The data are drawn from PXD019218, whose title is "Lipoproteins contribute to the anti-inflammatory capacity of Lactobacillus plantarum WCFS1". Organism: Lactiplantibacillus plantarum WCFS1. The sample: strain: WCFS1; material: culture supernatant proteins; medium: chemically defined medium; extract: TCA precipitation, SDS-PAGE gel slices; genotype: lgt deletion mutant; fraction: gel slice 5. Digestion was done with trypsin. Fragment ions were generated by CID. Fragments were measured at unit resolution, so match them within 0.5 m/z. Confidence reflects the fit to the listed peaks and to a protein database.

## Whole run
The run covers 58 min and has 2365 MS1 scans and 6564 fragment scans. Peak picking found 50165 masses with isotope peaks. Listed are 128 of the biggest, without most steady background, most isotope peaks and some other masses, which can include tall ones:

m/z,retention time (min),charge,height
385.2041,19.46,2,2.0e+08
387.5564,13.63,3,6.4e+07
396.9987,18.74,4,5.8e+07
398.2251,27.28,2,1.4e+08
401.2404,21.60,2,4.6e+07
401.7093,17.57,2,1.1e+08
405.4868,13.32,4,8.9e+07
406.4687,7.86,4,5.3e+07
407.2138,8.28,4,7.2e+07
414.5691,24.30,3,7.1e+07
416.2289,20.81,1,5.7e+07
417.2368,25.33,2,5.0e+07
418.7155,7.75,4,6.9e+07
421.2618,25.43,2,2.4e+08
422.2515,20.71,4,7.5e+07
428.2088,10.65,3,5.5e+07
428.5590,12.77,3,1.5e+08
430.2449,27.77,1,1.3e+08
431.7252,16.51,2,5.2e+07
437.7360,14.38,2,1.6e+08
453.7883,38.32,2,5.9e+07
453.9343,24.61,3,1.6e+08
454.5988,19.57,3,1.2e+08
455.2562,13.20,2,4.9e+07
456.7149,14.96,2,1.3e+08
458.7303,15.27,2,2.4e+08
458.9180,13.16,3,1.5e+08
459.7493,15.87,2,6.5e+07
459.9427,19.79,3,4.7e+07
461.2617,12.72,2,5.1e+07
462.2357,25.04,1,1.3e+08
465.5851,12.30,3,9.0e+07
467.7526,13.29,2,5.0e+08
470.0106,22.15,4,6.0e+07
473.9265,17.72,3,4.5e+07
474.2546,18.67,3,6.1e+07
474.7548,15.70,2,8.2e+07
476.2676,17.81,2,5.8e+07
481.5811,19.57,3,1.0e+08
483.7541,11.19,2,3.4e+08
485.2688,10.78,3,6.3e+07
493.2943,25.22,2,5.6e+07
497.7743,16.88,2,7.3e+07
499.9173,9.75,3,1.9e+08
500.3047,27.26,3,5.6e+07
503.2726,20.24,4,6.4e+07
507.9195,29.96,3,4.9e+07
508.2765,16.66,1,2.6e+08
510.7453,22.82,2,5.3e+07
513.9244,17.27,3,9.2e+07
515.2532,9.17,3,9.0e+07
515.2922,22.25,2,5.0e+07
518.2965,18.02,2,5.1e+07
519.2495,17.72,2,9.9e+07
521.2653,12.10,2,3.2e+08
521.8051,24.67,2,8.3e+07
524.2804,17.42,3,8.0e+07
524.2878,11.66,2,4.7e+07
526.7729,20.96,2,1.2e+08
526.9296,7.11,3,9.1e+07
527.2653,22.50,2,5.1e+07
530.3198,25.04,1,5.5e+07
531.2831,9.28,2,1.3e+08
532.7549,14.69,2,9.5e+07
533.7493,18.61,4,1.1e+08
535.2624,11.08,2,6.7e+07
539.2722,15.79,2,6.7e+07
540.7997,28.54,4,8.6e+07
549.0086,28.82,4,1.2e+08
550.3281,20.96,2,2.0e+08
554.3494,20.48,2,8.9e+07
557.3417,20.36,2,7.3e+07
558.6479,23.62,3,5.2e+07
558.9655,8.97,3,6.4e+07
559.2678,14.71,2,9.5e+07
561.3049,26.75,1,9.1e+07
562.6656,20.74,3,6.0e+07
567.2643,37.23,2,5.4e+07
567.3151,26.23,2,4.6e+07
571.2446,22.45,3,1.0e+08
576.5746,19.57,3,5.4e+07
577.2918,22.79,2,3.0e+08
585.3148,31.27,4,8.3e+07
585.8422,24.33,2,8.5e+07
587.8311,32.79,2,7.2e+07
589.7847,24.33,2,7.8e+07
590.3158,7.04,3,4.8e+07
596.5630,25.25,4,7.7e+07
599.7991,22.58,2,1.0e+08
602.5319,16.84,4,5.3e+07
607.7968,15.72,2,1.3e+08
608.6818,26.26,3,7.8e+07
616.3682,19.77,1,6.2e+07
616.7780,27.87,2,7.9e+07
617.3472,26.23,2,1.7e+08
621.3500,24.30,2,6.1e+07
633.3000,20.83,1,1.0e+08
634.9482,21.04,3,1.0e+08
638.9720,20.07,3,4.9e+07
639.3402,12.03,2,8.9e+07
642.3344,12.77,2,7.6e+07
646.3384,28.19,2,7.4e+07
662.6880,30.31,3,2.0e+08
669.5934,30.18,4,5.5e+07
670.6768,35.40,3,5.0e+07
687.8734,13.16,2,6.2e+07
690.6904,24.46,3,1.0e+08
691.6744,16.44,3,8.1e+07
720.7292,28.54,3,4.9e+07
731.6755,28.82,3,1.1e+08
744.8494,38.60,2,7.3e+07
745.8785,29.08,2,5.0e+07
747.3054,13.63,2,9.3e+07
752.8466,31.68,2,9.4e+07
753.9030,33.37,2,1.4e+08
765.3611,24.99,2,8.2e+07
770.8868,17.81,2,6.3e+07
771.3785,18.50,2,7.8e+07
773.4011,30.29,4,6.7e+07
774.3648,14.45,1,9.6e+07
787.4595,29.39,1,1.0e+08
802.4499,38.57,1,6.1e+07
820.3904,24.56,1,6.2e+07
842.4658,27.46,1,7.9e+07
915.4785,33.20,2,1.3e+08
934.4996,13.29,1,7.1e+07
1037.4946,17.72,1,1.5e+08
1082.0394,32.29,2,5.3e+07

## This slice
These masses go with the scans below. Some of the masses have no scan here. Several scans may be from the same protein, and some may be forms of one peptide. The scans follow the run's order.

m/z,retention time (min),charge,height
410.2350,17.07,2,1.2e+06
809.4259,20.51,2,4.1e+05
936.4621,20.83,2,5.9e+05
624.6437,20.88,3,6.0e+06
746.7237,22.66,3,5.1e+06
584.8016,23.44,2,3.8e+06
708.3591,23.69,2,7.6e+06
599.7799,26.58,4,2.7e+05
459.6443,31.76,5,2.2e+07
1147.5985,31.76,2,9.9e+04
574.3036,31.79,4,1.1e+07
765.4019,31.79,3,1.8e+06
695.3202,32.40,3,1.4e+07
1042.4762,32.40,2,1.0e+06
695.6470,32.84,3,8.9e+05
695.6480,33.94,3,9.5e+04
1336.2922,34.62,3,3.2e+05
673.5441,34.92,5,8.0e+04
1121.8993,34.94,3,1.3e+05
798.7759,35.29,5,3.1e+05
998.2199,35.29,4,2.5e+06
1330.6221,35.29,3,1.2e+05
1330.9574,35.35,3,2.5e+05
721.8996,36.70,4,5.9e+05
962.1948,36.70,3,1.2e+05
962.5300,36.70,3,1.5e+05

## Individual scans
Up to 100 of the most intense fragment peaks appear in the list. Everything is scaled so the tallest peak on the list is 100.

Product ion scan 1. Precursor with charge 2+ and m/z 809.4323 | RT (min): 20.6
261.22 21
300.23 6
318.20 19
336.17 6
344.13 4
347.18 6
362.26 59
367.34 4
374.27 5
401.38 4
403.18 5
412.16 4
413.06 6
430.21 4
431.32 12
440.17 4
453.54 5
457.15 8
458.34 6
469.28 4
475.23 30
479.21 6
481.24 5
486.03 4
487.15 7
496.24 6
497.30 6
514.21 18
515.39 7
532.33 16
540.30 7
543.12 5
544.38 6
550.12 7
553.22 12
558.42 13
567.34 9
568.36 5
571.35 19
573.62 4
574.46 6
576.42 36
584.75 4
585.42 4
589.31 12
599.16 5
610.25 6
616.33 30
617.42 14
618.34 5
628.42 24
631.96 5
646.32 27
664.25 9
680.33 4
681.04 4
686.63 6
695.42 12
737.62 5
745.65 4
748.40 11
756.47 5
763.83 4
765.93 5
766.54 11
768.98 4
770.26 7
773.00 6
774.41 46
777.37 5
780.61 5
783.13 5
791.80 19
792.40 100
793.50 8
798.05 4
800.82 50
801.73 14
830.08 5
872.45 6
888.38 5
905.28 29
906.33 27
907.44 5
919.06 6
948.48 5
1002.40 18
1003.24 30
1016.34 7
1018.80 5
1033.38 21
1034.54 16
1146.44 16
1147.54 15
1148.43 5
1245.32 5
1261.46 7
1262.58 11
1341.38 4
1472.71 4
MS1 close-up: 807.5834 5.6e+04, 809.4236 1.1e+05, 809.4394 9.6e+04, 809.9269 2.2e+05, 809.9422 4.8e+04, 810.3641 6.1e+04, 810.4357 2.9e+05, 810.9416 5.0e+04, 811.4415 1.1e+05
First choice: GSLVDIKSSDNQLNK
Assignment confidence: 99%
Annotation: 261.22 [y2], 374.27 [y3], 616.33 [y5], 905.28 [y8], 1033.38 [y9], 1146.44 [y10], 1261.46 [y11], 585.42 [b6], 1002.40 [b10], 599.16 [y5-NH3], 888.38 [y8-NH3], 1016.34 [y9-NH3], 567.34 [b6-H2O], 695.42 [b7-H2O], 800.82 [parent-H2O 2+], 617.42 [y5 isotope], 1034.54 [y9 isotope]

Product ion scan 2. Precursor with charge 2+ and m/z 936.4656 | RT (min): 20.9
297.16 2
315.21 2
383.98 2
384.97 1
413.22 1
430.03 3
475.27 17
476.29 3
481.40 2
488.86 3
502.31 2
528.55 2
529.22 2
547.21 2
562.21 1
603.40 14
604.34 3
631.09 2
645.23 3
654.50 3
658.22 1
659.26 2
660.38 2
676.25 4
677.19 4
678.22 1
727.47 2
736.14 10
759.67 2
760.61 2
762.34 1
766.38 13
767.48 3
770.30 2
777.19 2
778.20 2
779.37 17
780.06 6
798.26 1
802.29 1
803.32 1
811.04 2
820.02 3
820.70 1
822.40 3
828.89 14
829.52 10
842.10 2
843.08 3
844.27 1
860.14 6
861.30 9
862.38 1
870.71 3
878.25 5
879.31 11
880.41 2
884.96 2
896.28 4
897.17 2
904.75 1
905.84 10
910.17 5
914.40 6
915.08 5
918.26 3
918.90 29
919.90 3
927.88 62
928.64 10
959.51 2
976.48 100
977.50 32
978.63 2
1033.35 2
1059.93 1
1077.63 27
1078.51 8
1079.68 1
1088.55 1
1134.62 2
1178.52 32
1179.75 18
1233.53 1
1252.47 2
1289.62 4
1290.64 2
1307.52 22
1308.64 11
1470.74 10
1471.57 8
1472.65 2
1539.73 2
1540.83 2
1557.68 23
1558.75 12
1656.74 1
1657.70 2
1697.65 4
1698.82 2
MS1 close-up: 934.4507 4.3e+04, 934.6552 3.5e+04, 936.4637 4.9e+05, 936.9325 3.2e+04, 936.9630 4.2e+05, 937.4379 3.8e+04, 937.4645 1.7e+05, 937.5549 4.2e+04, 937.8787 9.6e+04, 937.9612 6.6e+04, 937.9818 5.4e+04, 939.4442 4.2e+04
First choice: NTVSYETTPLYKGNER
Assignment confidence: 99%
Annotation: 475.27 [y4], 603.40 [y5], 766.38 [y6], 976.48 [y8], 488.86 [y8 2+], 1077.63 [y9], 1178.52 [y10], 1307.52 [y11], 654.50 [y11 2+], 1470.74 [y12], 736.14 [y12 2+], 1557.68 [y13], 779.37 [y13 2+], 828.89 [y14 2+], 896.28 [b8], 1697.65 [b15], 861.30 [y7-H2O], 959.51 [y8-NH3], 1289.62 [y11-H2O], 1539.73 [y13-H2O], 676.25 [b6-H2O], 677.19 [b6-NH3], 878.25 [b8-H2O], 879.31 [y7 or b8-NH3], 476.29 [y4 isotope], 604.34 [y5 isotope], 678.22 [b6-NH3 isotope], 897.17 [b8 isotope], 977.50 [y8 isotope], 1078.51 [y9 isotope], 1308.64 [y11 isotope], 1471.57 [y12 isotope], 1558.75 [y13 isotope], 1698.82 [b15 isotope]

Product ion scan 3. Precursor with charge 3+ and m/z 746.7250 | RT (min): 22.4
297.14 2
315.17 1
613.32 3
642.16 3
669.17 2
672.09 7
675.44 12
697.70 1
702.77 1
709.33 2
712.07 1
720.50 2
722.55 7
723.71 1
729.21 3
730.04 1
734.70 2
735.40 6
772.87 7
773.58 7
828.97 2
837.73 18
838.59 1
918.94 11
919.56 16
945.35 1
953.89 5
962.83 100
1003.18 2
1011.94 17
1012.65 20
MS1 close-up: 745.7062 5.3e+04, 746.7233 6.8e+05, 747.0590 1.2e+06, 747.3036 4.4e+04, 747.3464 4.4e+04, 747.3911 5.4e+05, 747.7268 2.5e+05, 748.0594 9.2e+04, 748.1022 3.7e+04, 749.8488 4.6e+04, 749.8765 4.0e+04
Compared with scan 2, the neutral mass is about 366.24 Da heavier. Moved by the same mass, divided by the ion's charge: scan 2's y8 2+ to 672.09 (y11 2+ here), y11 2+ to 837.73 (y14 2+ here), y13 2+ to 962.83 (y16 2+ here), y14 2+ to 1011.94 (y17 2+ here).
First choice: NTVSYETTPLYKGNERIPR
Assignment confidence: 90%
Annotation: 672.09 [y11 2+], 722.55 [y12 2+], 772.87 [y13 2+], 837.73 [y14 2+], 962.83 [y16 2+], 642.16 [y16 3+], 1011.94 [y17 2+], 675.44 [y17 3+]

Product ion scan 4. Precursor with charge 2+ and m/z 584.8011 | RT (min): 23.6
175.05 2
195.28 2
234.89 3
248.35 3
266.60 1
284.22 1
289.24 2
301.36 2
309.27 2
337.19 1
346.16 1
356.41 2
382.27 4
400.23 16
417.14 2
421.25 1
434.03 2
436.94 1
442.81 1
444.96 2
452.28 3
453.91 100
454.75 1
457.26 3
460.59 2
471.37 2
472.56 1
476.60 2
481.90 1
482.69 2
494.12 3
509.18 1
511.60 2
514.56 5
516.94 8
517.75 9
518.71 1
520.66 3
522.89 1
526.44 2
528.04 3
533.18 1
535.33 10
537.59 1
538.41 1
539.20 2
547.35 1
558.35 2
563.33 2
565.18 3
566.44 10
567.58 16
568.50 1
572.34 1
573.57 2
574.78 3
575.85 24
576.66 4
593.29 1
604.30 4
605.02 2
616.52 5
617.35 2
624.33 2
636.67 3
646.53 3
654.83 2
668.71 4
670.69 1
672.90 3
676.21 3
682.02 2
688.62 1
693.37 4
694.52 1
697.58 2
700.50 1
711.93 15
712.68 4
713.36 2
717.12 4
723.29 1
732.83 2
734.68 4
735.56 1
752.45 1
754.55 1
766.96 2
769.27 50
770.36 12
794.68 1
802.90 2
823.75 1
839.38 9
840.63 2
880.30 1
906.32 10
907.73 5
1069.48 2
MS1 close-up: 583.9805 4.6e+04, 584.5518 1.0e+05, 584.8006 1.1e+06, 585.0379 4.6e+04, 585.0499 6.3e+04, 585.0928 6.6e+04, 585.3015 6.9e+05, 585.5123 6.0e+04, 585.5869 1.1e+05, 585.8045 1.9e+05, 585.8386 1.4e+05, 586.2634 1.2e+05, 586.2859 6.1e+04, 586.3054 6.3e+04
First choice: VYHGFLYNR
Assignment confidence: 99%
Annotation: 175.05 [y1], 452.28 [y3], 565.18 [y4], 769.27 [y6], 906.32 [y7], 453.91 [y7 2+], 535.33 [y8 2+], 400.23 [b3], 457.26 [b4], 604.30 [b5], 717.12 [b6], 434.03 [y3-H2O], 382.27 [b3-H2O], 234.89 [a2], 575.85 [parent-H2O 2+], 770.36 [y6 isotope]

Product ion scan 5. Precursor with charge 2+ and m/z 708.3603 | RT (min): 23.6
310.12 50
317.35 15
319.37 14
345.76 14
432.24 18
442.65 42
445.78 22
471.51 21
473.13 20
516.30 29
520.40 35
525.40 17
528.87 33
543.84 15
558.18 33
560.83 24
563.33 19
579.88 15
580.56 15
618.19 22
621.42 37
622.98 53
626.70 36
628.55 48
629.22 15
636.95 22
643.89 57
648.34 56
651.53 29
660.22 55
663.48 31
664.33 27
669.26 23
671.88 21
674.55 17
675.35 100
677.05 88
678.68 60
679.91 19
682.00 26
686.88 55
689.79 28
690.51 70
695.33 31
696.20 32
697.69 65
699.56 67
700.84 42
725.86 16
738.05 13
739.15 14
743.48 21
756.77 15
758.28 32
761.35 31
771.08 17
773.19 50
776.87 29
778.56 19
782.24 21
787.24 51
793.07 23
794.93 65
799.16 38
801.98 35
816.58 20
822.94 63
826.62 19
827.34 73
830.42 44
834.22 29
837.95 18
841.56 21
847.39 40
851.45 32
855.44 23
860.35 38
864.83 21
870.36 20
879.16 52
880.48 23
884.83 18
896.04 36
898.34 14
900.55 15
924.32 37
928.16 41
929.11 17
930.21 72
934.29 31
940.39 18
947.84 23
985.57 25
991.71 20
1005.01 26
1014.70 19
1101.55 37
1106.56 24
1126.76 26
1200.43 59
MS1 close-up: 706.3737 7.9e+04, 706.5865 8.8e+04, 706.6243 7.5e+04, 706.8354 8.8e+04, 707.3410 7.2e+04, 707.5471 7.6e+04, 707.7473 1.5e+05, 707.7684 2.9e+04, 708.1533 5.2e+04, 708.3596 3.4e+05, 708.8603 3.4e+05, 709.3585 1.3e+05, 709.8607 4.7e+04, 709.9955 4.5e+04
Against scan 2, this peptide measures about 456.21 Da lighter. Shifted by that mass: scan 2's y6 to 310.12 (y2 here), y8 to 520.40 (y4 here), y9 to 621.42 (y5 here), y11 to 851.45 (y7 here), y13 to 1101.55 (y9 here).
First choice: NTVSYETTPLYK
Assignment confidence: 99%
Annotation: 310.12 [y2], 520.40 [y4], 621.42 [y5], 851.45 [y7], 1101.55 [y9], 1200.43 [y10], 1106.56 [b10], 699.56 [parent-H2O 2+]

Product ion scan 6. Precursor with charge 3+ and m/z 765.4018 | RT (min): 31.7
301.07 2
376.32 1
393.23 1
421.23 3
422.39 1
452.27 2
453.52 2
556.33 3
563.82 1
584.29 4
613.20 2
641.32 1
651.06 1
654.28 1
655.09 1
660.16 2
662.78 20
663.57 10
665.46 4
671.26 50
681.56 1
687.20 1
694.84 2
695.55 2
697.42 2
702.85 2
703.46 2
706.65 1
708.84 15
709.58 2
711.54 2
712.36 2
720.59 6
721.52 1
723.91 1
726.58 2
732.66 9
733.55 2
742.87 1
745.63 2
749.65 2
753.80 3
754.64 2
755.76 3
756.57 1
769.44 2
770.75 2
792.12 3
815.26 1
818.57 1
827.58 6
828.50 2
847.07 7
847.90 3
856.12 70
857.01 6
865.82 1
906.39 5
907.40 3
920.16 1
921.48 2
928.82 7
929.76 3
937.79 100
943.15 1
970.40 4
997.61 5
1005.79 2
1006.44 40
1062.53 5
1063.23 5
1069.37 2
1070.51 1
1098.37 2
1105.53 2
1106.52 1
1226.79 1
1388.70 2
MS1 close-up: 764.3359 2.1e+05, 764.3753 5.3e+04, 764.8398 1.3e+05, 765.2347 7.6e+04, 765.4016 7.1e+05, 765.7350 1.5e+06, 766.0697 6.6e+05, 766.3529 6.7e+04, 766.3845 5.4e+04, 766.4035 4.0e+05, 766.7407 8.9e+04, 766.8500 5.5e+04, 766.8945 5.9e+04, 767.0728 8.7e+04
First choice: VAIHYGLTDRVYHGFLYNR
Assignment confidence: 99%
Annotation: 712.36 [y5], 906.39 [y7], 662.78 [y10 2+], 720.59 [y11 2+], 770.75 [y12 2+], 856.12 [y14 2+], 937.79 [y15 2+], 1006.44 [y16 2+], 671.26 [y16 3+], 1062.53 [y17 2+], 708.84 [y17 3+], 732.66 [y18 3+], 421.23 [b4], 584.29 [b5], 970.40 [b9], 1388.70 [b12], 792.12 [b14 2+], 847.07 [y14-H2O 2+], 556.33 [a5], 422.39 [b4 isotope], 907.40 [y7 isotope]

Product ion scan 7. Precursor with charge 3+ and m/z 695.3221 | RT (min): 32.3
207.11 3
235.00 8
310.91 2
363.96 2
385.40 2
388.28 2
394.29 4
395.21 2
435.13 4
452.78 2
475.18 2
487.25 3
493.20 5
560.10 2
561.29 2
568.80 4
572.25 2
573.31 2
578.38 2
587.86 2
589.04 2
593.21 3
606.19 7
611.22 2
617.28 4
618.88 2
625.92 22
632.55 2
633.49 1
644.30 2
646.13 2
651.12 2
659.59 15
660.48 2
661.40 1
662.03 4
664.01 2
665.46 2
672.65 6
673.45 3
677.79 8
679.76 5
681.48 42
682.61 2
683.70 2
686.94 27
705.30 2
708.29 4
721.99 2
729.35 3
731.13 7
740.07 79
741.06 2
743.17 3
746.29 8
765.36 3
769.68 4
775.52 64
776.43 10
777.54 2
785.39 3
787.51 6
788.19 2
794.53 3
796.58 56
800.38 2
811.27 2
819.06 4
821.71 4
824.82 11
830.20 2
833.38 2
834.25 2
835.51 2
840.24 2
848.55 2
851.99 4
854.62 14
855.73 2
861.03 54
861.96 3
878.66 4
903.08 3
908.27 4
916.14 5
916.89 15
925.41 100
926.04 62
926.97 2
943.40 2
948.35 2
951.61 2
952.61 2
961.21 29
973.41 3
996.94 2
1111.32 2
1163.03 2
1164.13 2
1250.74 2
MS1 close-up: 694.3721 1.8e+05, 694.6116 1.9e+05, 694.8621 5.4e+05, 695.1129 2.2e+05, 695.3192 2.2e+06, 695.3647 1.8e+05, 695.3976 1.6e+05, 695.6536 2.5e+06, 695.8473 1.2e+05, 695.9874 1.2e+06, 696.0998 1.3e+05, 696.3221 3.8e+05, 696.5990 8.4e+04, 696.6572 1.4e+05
First choice: YAEELVENYWNTHSNSK
Assignment confidence: 99%
Annotation: 435.13 [y4], 572.25 [y5], 973.41 [y8], 487.25 [y8 2+], 625.92 [y10 2+], 740.07 [y12 2+], 796.58 [y13 2+], 861.03 [y14 2+], 925.41 [y15 2+], 961.21 [y16 2+], 235.00 [b2], 493.20 [b4], 606.19 [b5], 948.35 [b8], 926.04 [b15 2+], 681.48 [y11-H2O 2+], 207.11 [a2]

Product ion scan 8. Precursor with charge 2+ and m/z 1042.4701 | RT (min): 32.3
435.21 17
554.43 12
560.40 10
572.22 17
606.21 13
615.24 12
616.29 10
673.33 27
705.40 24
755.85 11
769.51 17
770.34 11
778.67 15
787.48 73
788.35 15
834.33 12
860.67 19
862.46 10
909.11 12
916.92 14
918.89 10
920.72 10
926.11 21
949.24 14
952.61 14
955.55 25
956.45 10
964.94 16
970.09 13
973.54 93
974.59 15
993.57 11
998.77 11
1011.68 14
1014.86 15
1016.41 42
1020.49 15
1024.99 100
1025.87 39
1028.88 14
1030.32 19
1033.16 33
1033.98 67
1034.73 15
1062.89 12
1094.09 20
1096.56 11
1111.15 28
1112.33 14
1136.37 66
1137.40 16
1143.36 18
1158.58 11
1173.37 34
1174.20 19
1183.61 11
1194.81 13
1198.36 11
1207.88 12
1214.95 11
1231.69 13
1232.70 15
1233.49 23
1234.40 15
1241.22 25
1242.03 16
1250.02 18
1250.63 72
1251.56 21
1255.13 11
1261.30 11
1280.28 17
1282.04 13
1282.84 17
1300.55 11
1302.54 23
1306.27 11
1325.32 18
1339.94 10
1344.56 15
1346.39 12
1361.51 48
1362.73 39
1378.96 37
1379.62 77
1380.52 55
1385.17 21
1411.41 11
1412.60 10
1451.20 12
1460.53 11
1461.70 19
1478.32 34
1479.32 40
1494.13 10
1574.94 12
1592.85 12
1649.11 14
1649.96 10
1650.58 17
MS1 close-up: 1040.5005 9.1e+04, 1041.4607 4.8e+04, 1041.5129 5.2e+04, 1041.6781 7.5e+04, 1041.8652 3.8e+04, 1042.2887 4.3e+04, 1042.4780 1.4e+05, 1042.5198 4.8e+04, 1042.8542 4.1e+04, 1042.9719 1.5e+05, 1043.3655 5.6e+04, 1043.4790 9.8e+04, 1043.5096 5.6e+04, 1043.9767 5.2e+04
The same neutral mass as scan 7, in a different charge state and at about the same time. Recurring here: scan 7's b5, y4, y5 and y8.
First choice: YAEELVENYWNTHSNSK
Assignment confidence: 99%
Annotation: 435.21 [y4], 572.22 [y5], 673.33 [y6], 787.48 [y7], 973.54 [y8], 1136.37 [y9], 1250.63 [y10], 1379.62 [y11], 606.21 [b5], 705.40 [b6], 834.33 [b7], 1461.70 [y12-NH3], 1033.16 [parent-H2O 2+], 788.35 [y7 isotope], 974.59 [y8 isotope], 1137.40 [y9 isotope], 1251.56 [y10 isotope], 1380.52 [y11 isotope]

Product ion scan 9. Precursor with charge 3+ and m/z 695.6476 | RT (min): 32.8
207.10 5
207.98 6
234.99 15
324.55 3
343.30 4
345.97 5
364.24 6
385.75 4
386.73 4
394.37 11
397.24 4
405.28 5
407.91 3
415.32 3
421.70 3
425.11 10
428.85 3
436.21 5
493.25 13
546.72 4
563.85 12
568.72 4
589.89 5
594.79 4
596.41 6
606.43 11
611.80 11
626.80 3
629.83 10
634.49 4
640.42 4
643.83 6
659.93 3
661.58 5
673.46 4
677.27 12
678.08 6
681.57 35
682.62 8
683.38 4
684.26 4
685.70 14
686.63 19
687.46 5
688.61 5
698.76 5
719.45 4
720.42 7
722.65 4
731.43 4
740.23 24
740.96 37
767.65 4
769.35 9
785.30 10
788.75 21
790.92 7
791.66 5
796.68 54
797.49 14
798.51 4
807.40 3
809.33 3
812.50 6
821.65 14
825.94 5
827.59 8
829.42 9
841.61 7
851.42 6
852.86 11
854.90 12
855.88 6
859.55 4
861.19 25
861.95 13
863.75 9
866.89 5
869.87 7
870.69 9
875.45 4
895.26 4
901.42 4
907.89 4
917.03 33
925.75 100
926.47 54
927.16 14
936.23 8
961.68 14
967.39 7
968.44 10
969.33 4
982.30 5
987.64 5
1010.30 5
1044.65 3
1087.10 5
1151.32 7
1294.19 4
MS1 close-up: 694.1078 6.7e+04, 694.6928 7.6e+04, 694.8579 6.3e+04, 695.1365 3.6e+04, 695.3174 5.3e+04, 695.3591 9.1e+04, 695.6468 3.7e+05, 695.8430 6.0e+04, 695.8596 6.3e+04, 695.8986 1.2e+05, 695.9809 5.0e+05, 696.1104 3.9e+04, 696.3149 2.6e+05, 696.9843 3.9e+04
Against scan 7, the neutral mass is about 0.98 Da heavier. Shared peaks include scan 7's b2, b4, b5, y12 2+, y13 2+, y15 2+ and y16 2+.
First choice: YAEELVEN[Deamidated]YWNTHSNSK
Assignment confidence: 80%
Other possibilities: YAEELVENYWN[Deamidated]THSNSK (10%)
Annotation under the best match: 673.46 [y6], 394.37 [y7 2+], 740.23 [y12 2+], 796.68 [y13 2+], 925.75 [y15 2+], 961.68 [y16 2+], 234.99 [b2], 364.24 [b3], 493.25 [b4], 606.43 [b5], 825.94 [b13 2+], 769.35 [y7-H2O], 917.03 [y15-H2O 2+]

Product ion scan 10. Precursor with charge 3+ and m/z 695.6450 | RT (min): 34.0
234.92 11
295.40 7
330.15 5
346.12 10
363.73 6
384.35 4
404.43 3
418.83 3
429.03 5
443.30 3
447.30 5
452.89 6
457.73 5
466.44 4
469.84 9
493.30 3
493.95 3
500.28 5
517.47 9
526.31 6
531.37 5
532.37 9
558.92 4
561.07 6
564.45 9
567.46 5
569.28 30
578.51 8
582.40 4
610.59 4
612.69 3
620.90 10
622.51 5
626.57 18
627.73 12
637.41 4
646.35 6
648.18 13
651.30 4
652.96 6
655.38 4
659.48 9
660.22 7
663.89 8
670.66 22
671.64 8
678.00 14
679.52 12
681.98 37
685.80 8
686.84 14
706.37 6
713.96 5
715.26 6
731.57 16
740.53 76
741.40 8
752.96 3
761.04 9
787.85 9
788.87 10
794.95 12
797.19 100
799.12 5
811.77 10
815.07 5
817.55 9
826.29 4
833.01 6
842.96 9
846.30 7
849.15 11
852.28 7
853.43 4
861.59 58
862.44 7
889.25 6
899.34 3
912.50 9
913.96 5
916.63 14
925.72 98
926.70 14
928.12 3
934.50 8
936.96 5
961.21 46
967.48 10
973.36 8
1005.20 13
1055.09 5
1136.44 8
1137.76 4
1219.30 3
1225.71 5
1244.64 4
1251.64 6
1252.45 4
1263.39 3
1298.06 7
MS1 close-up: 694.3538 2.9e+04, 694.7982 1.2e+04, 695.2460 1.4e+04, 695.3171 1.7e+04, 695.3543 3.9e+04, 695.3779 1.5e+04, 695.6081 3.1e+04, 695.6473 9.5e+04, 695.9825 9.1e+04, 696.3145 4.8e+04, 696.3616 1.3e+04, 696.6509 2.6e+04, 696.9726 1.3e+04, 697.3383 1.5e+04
Against scan 7, this peptide measures about 0.97 Da heavier. The peaks in common include that scan's b2, b4, y8, y12 2+ and y15 2+.
First choice: YAEELVEN[Deamidated]YWNTHSNSK
Assignment confidence: 65%
Other possibilities: YAEELVENYWN[Deamidated]THSNSK (15%); YAEELVENYWNTHSN[Deamidated]SK (10%)
Annotation under the best match: 973.36 [y8], 1136.44 [y9], 1251.64 [y10], 626.57 [y10 2+], 740.53 [y12 2+], 797.19 [y13 2+], 861.59 [y14 2+], 925.72 [y15 2+], 234.92 [b2], 493.30 [b4], 330.15 [y3-H2O], 655.38 [y6-H2O], 681.98 [y11-H2O 2+], 787.85 [y13-H2O 2+], 346.12 [b3-H2O], 961.21 [y16 2+ or b16-H2O 2+], 1252.45 [y10 isotope]

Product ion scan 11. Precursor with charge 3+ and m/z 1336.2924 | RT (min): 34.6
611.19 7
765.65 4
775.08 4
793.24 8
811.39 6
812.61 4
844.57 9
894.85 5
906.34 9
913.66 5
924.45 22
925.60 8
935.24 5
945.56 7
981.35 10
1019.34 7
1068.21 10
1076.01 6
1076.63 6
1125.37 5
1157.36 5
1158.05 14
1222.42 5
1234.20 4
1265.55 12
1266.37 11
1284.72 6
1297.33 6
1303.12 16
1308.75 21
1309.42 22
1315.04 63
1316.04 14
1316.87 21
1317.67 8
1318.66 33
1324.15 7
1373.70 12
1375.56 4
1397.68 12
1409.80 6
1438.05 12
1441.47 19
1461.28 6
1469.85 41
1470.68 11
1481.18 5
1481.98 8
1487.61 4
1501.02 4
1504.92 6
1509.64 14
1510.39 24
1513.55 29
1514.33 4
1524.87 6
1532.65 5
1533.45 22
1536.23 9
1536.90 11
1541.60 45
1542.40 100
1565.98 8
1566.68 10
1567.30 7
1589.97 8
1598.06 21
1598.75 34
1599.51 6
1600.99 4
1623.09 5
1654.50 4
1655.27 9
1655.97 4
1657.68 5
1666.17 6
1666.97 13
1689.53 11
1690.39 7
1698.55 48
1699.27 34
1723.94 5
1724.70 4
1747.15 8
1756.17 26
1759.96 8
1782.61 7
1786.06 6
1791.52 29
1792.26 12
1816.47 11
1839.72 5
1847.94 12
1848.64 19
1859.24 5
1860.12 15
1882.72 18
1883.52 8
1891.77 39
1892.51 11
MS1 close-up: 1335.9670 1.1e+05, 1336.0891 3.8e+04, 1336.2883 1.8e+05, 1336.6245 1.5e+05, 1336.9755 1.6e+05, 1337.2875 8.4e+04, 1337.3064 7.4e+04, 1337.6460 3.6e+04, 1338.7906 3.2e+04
First choice: SHSIADSLLGSGSYTSEYNFTTGTRPQNVGANQEGGM[Oxidation]R picked at isotope +1
Assignment confidence: 60%
Other possibilities: SHSIADSLLGSGSYTSEYN[Deamidated]FTTGTRPQNVGANQEGGM[Oxidation]R (20%)
Annotation under the best match: 1373.70 [y13], 844.57 [y16 2+], 945.56 [y18 2+], 1076.01 [y20 2+], 1265.55 [y23 2+], 1397.68 [y25 2+], 1441.47 [y26 2+], 1469.85 [y27 2+], 1513.55 [y28 2+], 1541.60 [y29 2+], 1598.06 [y30 2+], 1698.55 [y32 2+], 1756.17 [y33 2+], 1791.52 [y34 2+], 1847.94 [y35 2+], 1891.77 [y36 2+], 611.19 [b6], 811.39 [b8], 924.45 [b9], 981.35 [b10], 1375.56 [b14], 1536.23 [b29 2+], 1786.06 [b34 2+], 1689.53 [y32-H2O 2+], 793.24 [b8-H2O], 906.34 [b9-H2O], 925.60 [b9 isotope]

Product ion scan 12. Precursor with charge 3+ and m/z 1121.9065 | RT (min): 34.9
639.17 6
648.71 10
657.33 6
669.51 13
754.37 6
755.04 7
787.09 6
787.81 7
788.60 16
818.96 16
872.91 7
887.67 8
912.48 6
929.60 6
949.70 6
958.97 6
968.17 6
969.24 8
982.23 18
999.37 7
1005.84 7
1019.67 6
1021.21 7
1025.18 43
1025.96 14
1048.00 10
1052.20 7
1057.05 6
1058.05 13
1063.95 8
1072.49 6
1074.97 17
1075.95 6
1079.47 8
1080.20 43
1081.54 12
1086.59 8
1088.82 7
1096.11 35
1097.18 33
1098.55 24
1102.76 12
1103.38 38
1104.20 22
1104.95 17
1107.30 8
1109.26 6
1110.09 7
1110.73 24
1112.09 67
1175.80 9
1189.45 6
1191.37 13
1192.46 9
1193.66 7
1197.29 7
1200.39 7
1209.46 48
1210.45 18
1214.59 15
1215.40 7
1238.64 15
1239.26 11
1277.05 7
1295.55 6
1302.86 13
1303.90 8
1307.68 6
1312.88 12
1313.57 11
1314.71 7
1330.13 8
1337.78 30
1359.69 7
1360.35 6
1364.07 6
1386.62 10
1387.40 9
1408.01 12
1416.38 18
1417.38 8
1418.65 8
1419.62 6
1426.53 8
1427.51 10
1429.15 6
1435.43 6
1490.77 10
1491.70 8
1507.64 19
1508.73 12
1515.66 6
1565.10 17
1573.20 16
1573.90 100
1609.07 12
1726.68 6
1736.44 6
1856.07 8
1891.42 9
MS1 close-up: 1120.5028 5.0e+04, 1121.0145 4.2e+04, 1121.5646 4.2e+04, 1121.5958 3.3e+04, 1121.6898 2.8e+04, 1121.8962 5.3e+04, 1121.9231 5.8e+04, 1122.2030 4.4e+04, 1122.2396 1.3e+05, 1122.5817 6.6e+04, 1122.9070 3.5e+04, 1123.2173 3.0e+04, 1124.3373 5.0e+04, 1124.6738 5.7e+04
First choice: SSDNQLNKEVVVINSVEGIKINYNNGSNDAK picked at isotope +1
Assignment confidence: 95%
Annotation: 982.23 [y9], 1096.11 [y10], 1209.46 [y11], 1337.78 [y12], 669.51 [y12 2+], 1507.64 [y14], 754.37 [y14 2+], 818.96 [y15 2+], 969.24 [y18 2+], 1074.97 [y20 2+], 1238.64 [y23 2+], 1302.86 [y24 2+], 1359.69 [y25 2+], 1416.38 [y26 2+], 1214.59 [b11], 1313.57 [b12], 657.33 [b12 2+], 1426.53 [b13], 1726.68 [b16], 1386.62 [b25 2+], 1515.66 [b28 2+], 1573.20 [b29 2+], 1609.07 [b30 2+], 999.37 [b9-NH3], 1295.55 [b12-H2O], 1025.18 [y28 3+ or y19 2+], 1191.37 [b22 2+ or y11-H2O], 1210.45 [y11 isotope], 1215.40 [b11 isotope], 1314.71 [b12 isotope], 1508.73 [y14 isotope]

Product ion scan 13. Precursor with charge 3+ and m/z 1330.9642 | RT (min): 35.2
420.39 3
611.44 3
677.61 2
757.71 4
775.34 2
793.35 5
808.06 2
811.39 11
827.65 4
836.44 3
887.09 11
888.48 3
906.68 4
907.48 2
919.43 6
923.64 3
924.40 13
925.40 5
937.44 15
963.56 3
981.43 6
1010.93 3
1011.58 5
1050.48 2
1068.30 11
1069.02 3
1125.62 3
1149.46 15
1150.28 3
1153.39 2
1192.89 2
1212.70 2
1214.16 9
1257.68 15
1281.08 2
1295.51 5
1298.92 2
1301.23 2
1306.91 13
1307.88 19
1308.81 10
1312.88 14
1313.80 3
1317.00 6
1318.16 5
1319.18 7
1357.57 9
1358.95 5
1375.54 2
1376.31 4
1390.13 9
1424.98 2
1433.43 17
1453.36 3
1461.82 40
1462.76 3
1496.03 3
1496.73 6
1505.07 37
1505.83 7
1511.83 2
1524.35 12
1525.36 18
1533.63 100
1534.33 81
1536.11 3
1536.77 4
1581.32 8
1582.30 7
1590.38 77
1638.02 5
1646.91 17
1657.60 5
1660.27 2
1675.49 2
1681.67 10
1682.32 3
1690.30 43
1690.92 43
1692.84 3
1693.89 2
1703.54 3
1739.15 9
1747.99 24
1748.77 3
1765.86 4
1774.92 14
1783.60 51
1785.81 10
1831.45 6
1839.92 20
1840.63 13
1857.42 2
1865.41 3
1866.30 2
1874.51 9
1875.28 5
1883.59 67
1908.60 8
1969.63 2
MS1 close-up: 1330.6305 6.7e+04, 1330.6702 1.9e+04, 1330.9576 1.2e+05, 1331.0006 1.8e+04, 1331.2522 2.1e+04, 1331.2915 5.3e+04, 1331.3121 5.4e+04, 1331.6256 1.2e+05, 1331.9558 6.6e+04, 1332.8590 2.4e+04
First choice: SHSIADSLLGSGSYTSEYNFTTGTRPQNVGANQEGGMR picked at isotope +1
Assignment confidence: 99%
Annotation: 420.39 [y4], 919.43 [y9], 1357.57 [y13], 836.44 [y16 2+], 887.09 [y17 2+], 937.44 [y18 2+], 1010.93 [y19 2+], 1068.30 [y20 2+], 1149.46 [y21 2+], 1214.16 [y22 2+], 1257.68 [y23 2+], 1433.43 [y26 2+], 1461.82 [y27 2+], 1505.07 [y28 2+], 1533.63 [y29 2+], 1590.38 [y30 2+], 1646.91 [y31 2+], 1690.30 [y32 2+], 1747.99 [y33 2+], 1783.60 [y34 2+], 1839.92 [y35 2+], 1883.59 [y36 2+], 611.44 [b6], 811.39 [b8], 924.40 [b9], 981.43 [b10], 1125.62 [b12], 1212.70 [b13], 1375.54 [b14], 1692.84 [b17], 1785.81 [b34 2+], 1908.60 [b37 2+], 1874.51 [y36-H2O 2+], 793.35 [b8-H2O], 963.56 [b10-H2O], 1307.88 [y24 2+ or b25-H2O 2+], 1681.67 [y32-H2O 2+ or y32-NH3 2+], 1739.15 [y33-H2O 2+ or y33-NH3 2+], 925.40 [b9 isotope], 1693.89 [b17 isotope]

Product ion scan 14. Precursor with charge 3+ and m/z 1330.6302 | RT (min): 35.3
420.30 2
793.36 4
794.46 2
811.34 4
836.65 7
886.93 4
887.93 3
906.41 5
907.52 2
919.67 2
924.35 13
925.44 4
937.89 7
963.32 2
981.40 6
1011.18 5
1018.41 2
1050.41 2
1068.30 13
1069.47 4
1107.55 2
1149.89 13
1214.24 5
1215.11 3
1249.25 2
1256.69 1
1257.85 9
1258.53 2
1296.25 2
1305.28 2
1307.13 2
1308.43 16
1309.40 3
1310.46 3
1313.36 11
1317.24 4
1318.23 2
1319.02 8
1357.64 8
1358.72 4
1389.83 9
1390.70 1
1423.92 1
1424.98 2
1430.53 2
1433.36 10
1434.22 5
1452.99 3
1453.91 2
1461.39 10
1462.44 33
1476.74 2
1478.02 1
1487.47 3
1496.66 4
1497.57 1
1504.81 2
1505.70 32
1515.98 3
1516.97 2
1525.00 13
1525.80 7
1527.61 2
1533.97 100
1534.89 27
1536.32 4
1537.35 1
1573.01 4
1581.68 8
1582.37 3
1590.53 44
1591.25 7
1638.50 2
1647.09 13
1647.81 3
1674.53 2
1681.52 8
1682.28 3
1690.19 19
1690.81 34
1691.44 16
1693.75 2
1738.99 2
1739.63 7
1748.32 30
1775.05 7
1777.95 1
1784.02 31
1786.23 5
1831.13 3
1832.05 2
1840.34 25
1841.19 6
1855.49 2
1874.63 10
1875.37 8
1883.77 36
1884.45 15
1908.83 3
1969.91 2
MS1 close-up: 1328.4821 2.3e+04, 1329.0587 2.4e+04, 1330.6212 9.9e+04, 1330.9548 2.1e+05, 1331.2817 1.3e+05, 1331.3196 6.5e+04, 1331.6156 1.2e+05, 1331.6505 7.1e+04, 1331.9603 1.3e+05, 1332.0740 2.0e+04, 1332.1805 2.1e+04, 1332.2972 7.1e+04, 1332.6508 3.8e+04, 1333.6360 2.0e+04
First choice: SHSIADSLLGSGSYTSEYNFTTGTRPQNVGANQEGGMR
Assignment confidence: 99%
Annotation: 420.30 [y4], 1357.64 [y13], 836.65 [y16 2+], 886.93 [y17 2+], 1011.18 [y19 2+], 1068.30 [y20 2+], 1149.89 [y21 2+], 1214.24 [y22 2+], 1257.85 [y23 2+], 1389.83 [y25 2+], 1433.36 [y26 2+], 1461.39 [y27 2+], 1533.97 [y29 2+], 1590.53 [y30 2+], 1647.09 [y31 2+], 1690.19 [y32 2+], 1840.34 [y35 2+], 1883.77 [y36 2+], 811.34 [b8], 924.35 [b9], 981.40 [b10], 1476.74 [b15], 1969.91 [b19], 1317.24 [b25 2+], 1536.32 [b29 2+], 1874.63 [y36-H2O 2+], 793.36 [b8-H2O], 906.41 [b9-H2O], 1591.25 [b31-H2O 2+], 1308.43 [y24 2+ or b25-H2O 2+], 1525.00 [y29-H2O 2+ or y29-NH3 2+], 1581.68 [y30-NH3 2+ or y30-H2O 2+], 794.46 [b8-H2O isotope], 907.52 [b9-H2O isotope], 925.44 [b9 isotope], 1358.72 [y13 isotope]

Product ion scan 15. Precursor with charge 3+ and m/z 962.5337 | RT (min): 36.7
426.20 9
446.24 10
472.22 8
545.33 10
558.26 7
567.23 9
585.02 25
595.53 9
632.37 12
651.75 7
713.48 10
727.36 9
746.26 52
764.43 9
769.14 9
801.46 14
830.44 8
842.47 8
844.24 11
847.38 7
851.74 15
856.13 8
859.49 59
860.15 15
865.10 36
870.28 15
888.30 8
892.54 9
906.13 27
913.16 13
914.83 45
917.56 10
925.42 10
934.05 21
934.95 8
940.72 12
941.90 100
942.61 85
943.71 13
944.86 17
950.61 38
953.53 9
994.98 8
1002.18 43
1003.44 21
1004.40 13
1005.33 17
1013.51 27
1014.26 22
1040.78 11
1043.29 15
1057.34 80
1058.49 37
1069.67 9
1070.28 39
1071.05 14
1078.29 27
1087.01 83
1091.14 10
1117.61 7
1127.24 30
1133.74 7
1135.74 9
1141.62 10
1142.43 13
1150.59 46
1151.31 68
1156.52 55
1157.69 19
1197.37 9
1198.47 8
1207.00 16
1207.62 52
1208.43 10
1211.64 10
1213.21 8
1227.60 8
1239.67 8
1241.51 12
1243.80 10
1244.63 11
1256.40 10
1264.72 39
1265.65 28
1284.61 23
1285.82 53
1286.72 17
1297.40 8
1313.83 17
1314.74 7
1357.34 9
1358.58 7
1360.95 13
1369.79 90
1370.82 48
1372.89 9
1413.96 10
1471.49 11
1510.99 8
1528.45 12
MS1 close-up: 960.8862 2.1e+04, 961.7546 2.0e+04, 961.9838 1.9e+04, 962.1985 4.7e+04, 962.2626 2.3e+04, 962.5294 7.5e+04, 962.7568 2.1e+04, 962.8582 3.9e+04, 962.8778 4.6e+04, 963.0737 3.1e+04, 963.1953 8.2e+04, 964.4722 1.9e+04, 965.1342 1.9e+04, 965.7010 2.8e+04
First choice: GSLVDIKSSDNQLNKEVVVINSVEGIK picked at isotope +1
Assignment confidence: 99%
Annotation: 446.24 [y4], 545.33 [y5], 632.37 [y6], 746.26 [y7], 859.49 [y8], 1057.34 [y10], 1156.52 [y11], 1285.82 [y12], 764.43 [y14 2+], 941.90 [y17 2+], 1043.29 [y19 2+], 1087.01 [y20 2+], 1150.59 [y21 2+], 1207.62 [y22 2+], 1264.72 [y23 2+], 472.22 [b5], 1002.18 [b10], 1244.63 [b12], 1471.49 [b14], 865.10 [b16 2+], 914.83 [b17 2+], 1013.51 [b19 2+], 1070.28 [b20 2+], 1127.24 [b21 2+], 1284.61 [b24 2+], 1369.79 [b26 2+], 842.47 [y8-NH3], 567.23 [b6-H2O], 1227.60 [b12-NH3], 727.36 [b14-H2O 2+], 1058.49 [y10 isotope], 1157.69 [y11 isotope], 1286.72 [y12 isotope]

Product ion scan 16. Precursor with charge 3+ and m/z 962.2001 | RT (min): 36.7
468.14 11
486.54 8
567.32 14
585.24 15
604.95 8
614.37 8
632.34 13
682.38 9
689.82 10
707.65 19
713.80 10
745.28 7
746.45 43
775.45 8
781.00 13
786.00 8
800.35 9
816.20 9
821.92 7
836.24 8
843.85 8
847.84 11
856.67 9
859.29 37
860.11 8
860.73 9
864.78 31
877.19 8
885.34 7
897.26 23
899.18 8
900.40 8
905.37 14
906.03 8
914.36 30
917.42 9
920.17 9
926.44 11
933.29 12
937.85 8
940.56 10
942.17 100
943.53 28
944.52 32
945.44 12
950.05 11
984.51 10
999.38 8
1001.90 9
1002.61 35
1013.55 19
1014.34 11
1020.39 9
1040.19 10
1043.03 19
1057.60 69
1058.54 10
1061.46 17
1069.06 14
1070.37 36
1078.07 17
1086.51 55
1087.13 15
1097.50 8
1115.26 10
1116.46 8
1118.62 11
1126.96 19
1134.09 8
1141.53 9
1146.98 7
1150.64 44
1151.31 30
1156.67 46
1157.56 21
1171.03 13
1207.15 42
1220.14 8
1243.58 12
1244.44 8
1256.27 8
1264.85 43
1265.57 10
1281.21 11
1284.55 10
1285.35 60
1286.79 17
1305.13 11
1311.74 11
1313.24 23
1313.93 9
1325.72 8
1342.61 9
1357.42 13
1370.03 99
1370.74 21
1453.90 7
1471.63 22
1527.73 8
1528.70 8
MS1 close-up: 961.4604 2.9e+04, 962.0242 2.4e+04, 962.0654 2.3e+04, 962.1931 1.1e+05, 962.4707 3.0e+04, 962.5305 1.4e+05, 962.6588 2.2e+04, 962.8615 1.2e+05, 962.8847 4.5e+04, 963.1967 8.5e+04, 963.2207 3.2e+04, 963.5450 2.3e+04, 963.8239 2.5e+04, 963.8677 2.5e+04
Against scan 1, the neutral mass is about 1266.73 Da heavier. Shared peaks include scan 1's b6 and b10. Shifted by that mass: scan 1's y2 to 1527.73 (y14 here).
First choice: GSLVDIKSSDNQLNKEVVVINSVEGIK
Assignment confidence: 99%
Annotation: 632.34 [y6], 746.45 [y7], 859.29 [y8], 1057.60 [y10], 1156.67 [y11], 707.65 [y13 2+], 1527.73 [y14], 885.34 [y16 2+], 942.17 [y17 2+], 999.38 [y18 2+], 1043.03 [y19 2+], 1086.51 [y20 2+], 1150.64 [y21 2+], 1207.15 [y22 2+], 1264.85 [y23 2+], 1370.74 [y25 2+], 585.24 [b6], 1002.61 [b10], 1471.63 [b14], 864.78 [b16 2+], 1013.55 [b19 2+], 1070.37 [b20 2+], 1126.96 [b21 2+], 1220.14 [b23 2+], 1284.55 [b24 2+], 1313.24 [b25 2+], 1370.03 [b26 2+], 614.37 [y6-H2O], 940.56 [y9-H2O], 567.32 [b6-H2O], 984.51 [b10-H2O], 800.35 [b8 or b15 2+], 914.36 [b17 2+ or y25 3+], 860.11 [y8 isotope], 1058.54 [y10 isotope], 1157.56 [y11 isotope], 1528.70 [y14 isotope]

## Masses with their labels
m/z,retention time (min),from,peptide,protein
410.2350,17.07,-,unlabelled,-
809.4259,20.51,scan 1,GSLVDIKSSDNQLNK,"Prophage P1 protein 2, mitogenic factor, cell surface lipoprotein (F9UL89)"
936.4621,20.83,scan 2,NTVSYETTPLYKGNER,"Prophage P1 protein 2, mitogenic factor, cell surface lipoprotein (F9UL89)"
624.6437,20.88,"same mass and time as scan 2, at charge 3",NTVSYETTPLYKGNER,"Prophage P1 protein 2, mitogenic factor, cell surface lipoprotein (F9UL89)"
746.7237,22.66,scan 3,NTVSYETTPLYKGNERIPR,"Prophage P1 protein 2, mitogenic factor, cell surface lipoprotein (F9UL89)"
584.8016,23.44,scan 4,VYHGFLYNR,"Prophage P1 protein 2, mitogenic factor, cell surface lipoprotein (F9UL89)"
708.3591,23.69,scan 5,NTVSYETTPLYK,"Prophage P1 protein 2, mitogenic factor, cell surface lipoprotein (F9UL89)"
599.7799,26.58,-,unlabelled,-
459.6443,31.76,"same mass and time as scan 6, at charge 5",VAIHYGLTDRVYHGFLYNR,"Prophage P1 protein 2, mitogenic factor, cell surface lipoprotein (F9UL89)"
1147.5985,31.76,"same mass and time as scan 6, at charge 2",VAIHYGLTDRVYHGFLYNR,"Prophage P1 protein 2, mitogenic factor, cell surface lipoprotein (F9UL89)"
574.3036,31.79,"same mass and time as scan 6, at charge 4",VAIHYGLTDRVYHGFLYNR,"Prophage P1 protein 2, mitogenic factor, cell surface lipoprotein (F9UL89)"
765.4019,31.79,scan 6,VAIHYGLTDRVYHGFLYNR,"Prophage P1 protein 2, mitogenic factor, cell surface lipoprotein (F9UL89)"
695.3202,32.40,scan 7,YAEELVENYWNTHSNSK,"Prophage P1 protein 2, mitogenic factor, cell surface lipoprotein (F9UL89)"
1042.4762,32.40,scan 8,YAEELVENYWNTHSNSK,"Prophage P1 protein 2, mitogenic factor, cell surface lipoprotein (F9UL89)"
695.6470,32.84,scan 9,YAEELVEN[Deamidated]YWNTHSNSK (site uncertain),"Prophage P1 protein 2, mitogenic factor, cell surface lipoprotein (F9UL89)"
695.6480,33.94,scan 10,YAEELVEN[Deamidated]YWNTHSNSK (site uncertain),"Prophage P1 protein 2, mitogenic factor, cell surface lipoprotein (F9UL89)"
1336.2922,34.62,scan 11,SHSIADSLLGSGSYTSEYNFTTGTRPQNVGANQEGGM[Oxidation]R picked at isotope +1 (uncertain),"Prophage P1 protein 2, mitogenic factor, cell surface lipoprotein (F9UL89), if the peptide is right"
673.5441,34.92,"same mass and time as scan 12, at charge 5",SSDNQLNKEVVVINSVEGIKINYNNGSNDAK picked at isotope +1,"Prophage P1 protein 2, mitogenic factor, cell surface lipoprotein (F9UL89)"
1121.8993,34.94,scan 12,SSDNQLNKEVVVINSVEGIKINYNNGSNDAK picked at isotope +1,"Prophage P1 protein 2, mitogenic factor, cell surface lipoprotein (F9UL89)"
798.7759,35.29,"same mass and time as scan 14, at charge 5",SHSIADSLLGSGSYTSEYNFTTGTRPQNVGANQEGGMR,"Prophage P1 protein 2, mitogenic factor, cell surface lipoprotein (F9UL89)"
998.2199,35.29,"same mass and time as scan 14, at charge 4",SHSIADSLLGSGSYTSEYNFTTGTRPQNVGANQEGGMR,"Prophage P1 protein 2, mitogenic factor, cell surface lipoprotein (F9UL89)"
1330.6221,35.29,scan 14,SHSIADSLLGSGSYTSEYNFTTGTRPQNVGANQEGGMR,"Prophage P1 protein 2, mitogenic factor, cell surface lipoprotein (F9UL89)"
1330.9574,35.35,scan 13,SHSIADSLLGSGSYTSEYNFTTGTRPQNVGANQEGGMR picked at isotope +1,"Prophage P1 protein 2, mitogenic factor, cell surface lipoprotein (F9UL89)"
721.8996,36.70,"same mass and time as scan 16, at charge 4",GSLVDIKSSDNQLNKEVVVINSVEGIK,"Prophage P1 protein 2, mitogenic factor, cell surface lipoprotein (F9UL89)"
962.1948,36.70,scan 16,GSLVDIKSSDNQLNKEVVVINSVEGIK,"Prophage P1 protein 2, mitogenic factor, cell surface lipoprotein (F9UL89)"
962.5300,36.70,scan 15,GSLVDIKSSDNQLNKEVVVINSVEGIK picked at isotope +1,"Prophage P1 protein 2, mitogenic factor, cell surface lipoprotein (F9UL89)"

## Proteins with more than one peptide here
- Scans 1, 2, 3, 4, 5, 6, 7, 8, 9, 10, 12, 13, 14, 15 and 16: 10 peptides of Prophage P1 protein 2, mitogenic factor, cell surface lipoprotein (lp_0625, F9UL89). These scans cover residues 158-288 of its 387 residues. Scan 11 may belong here too.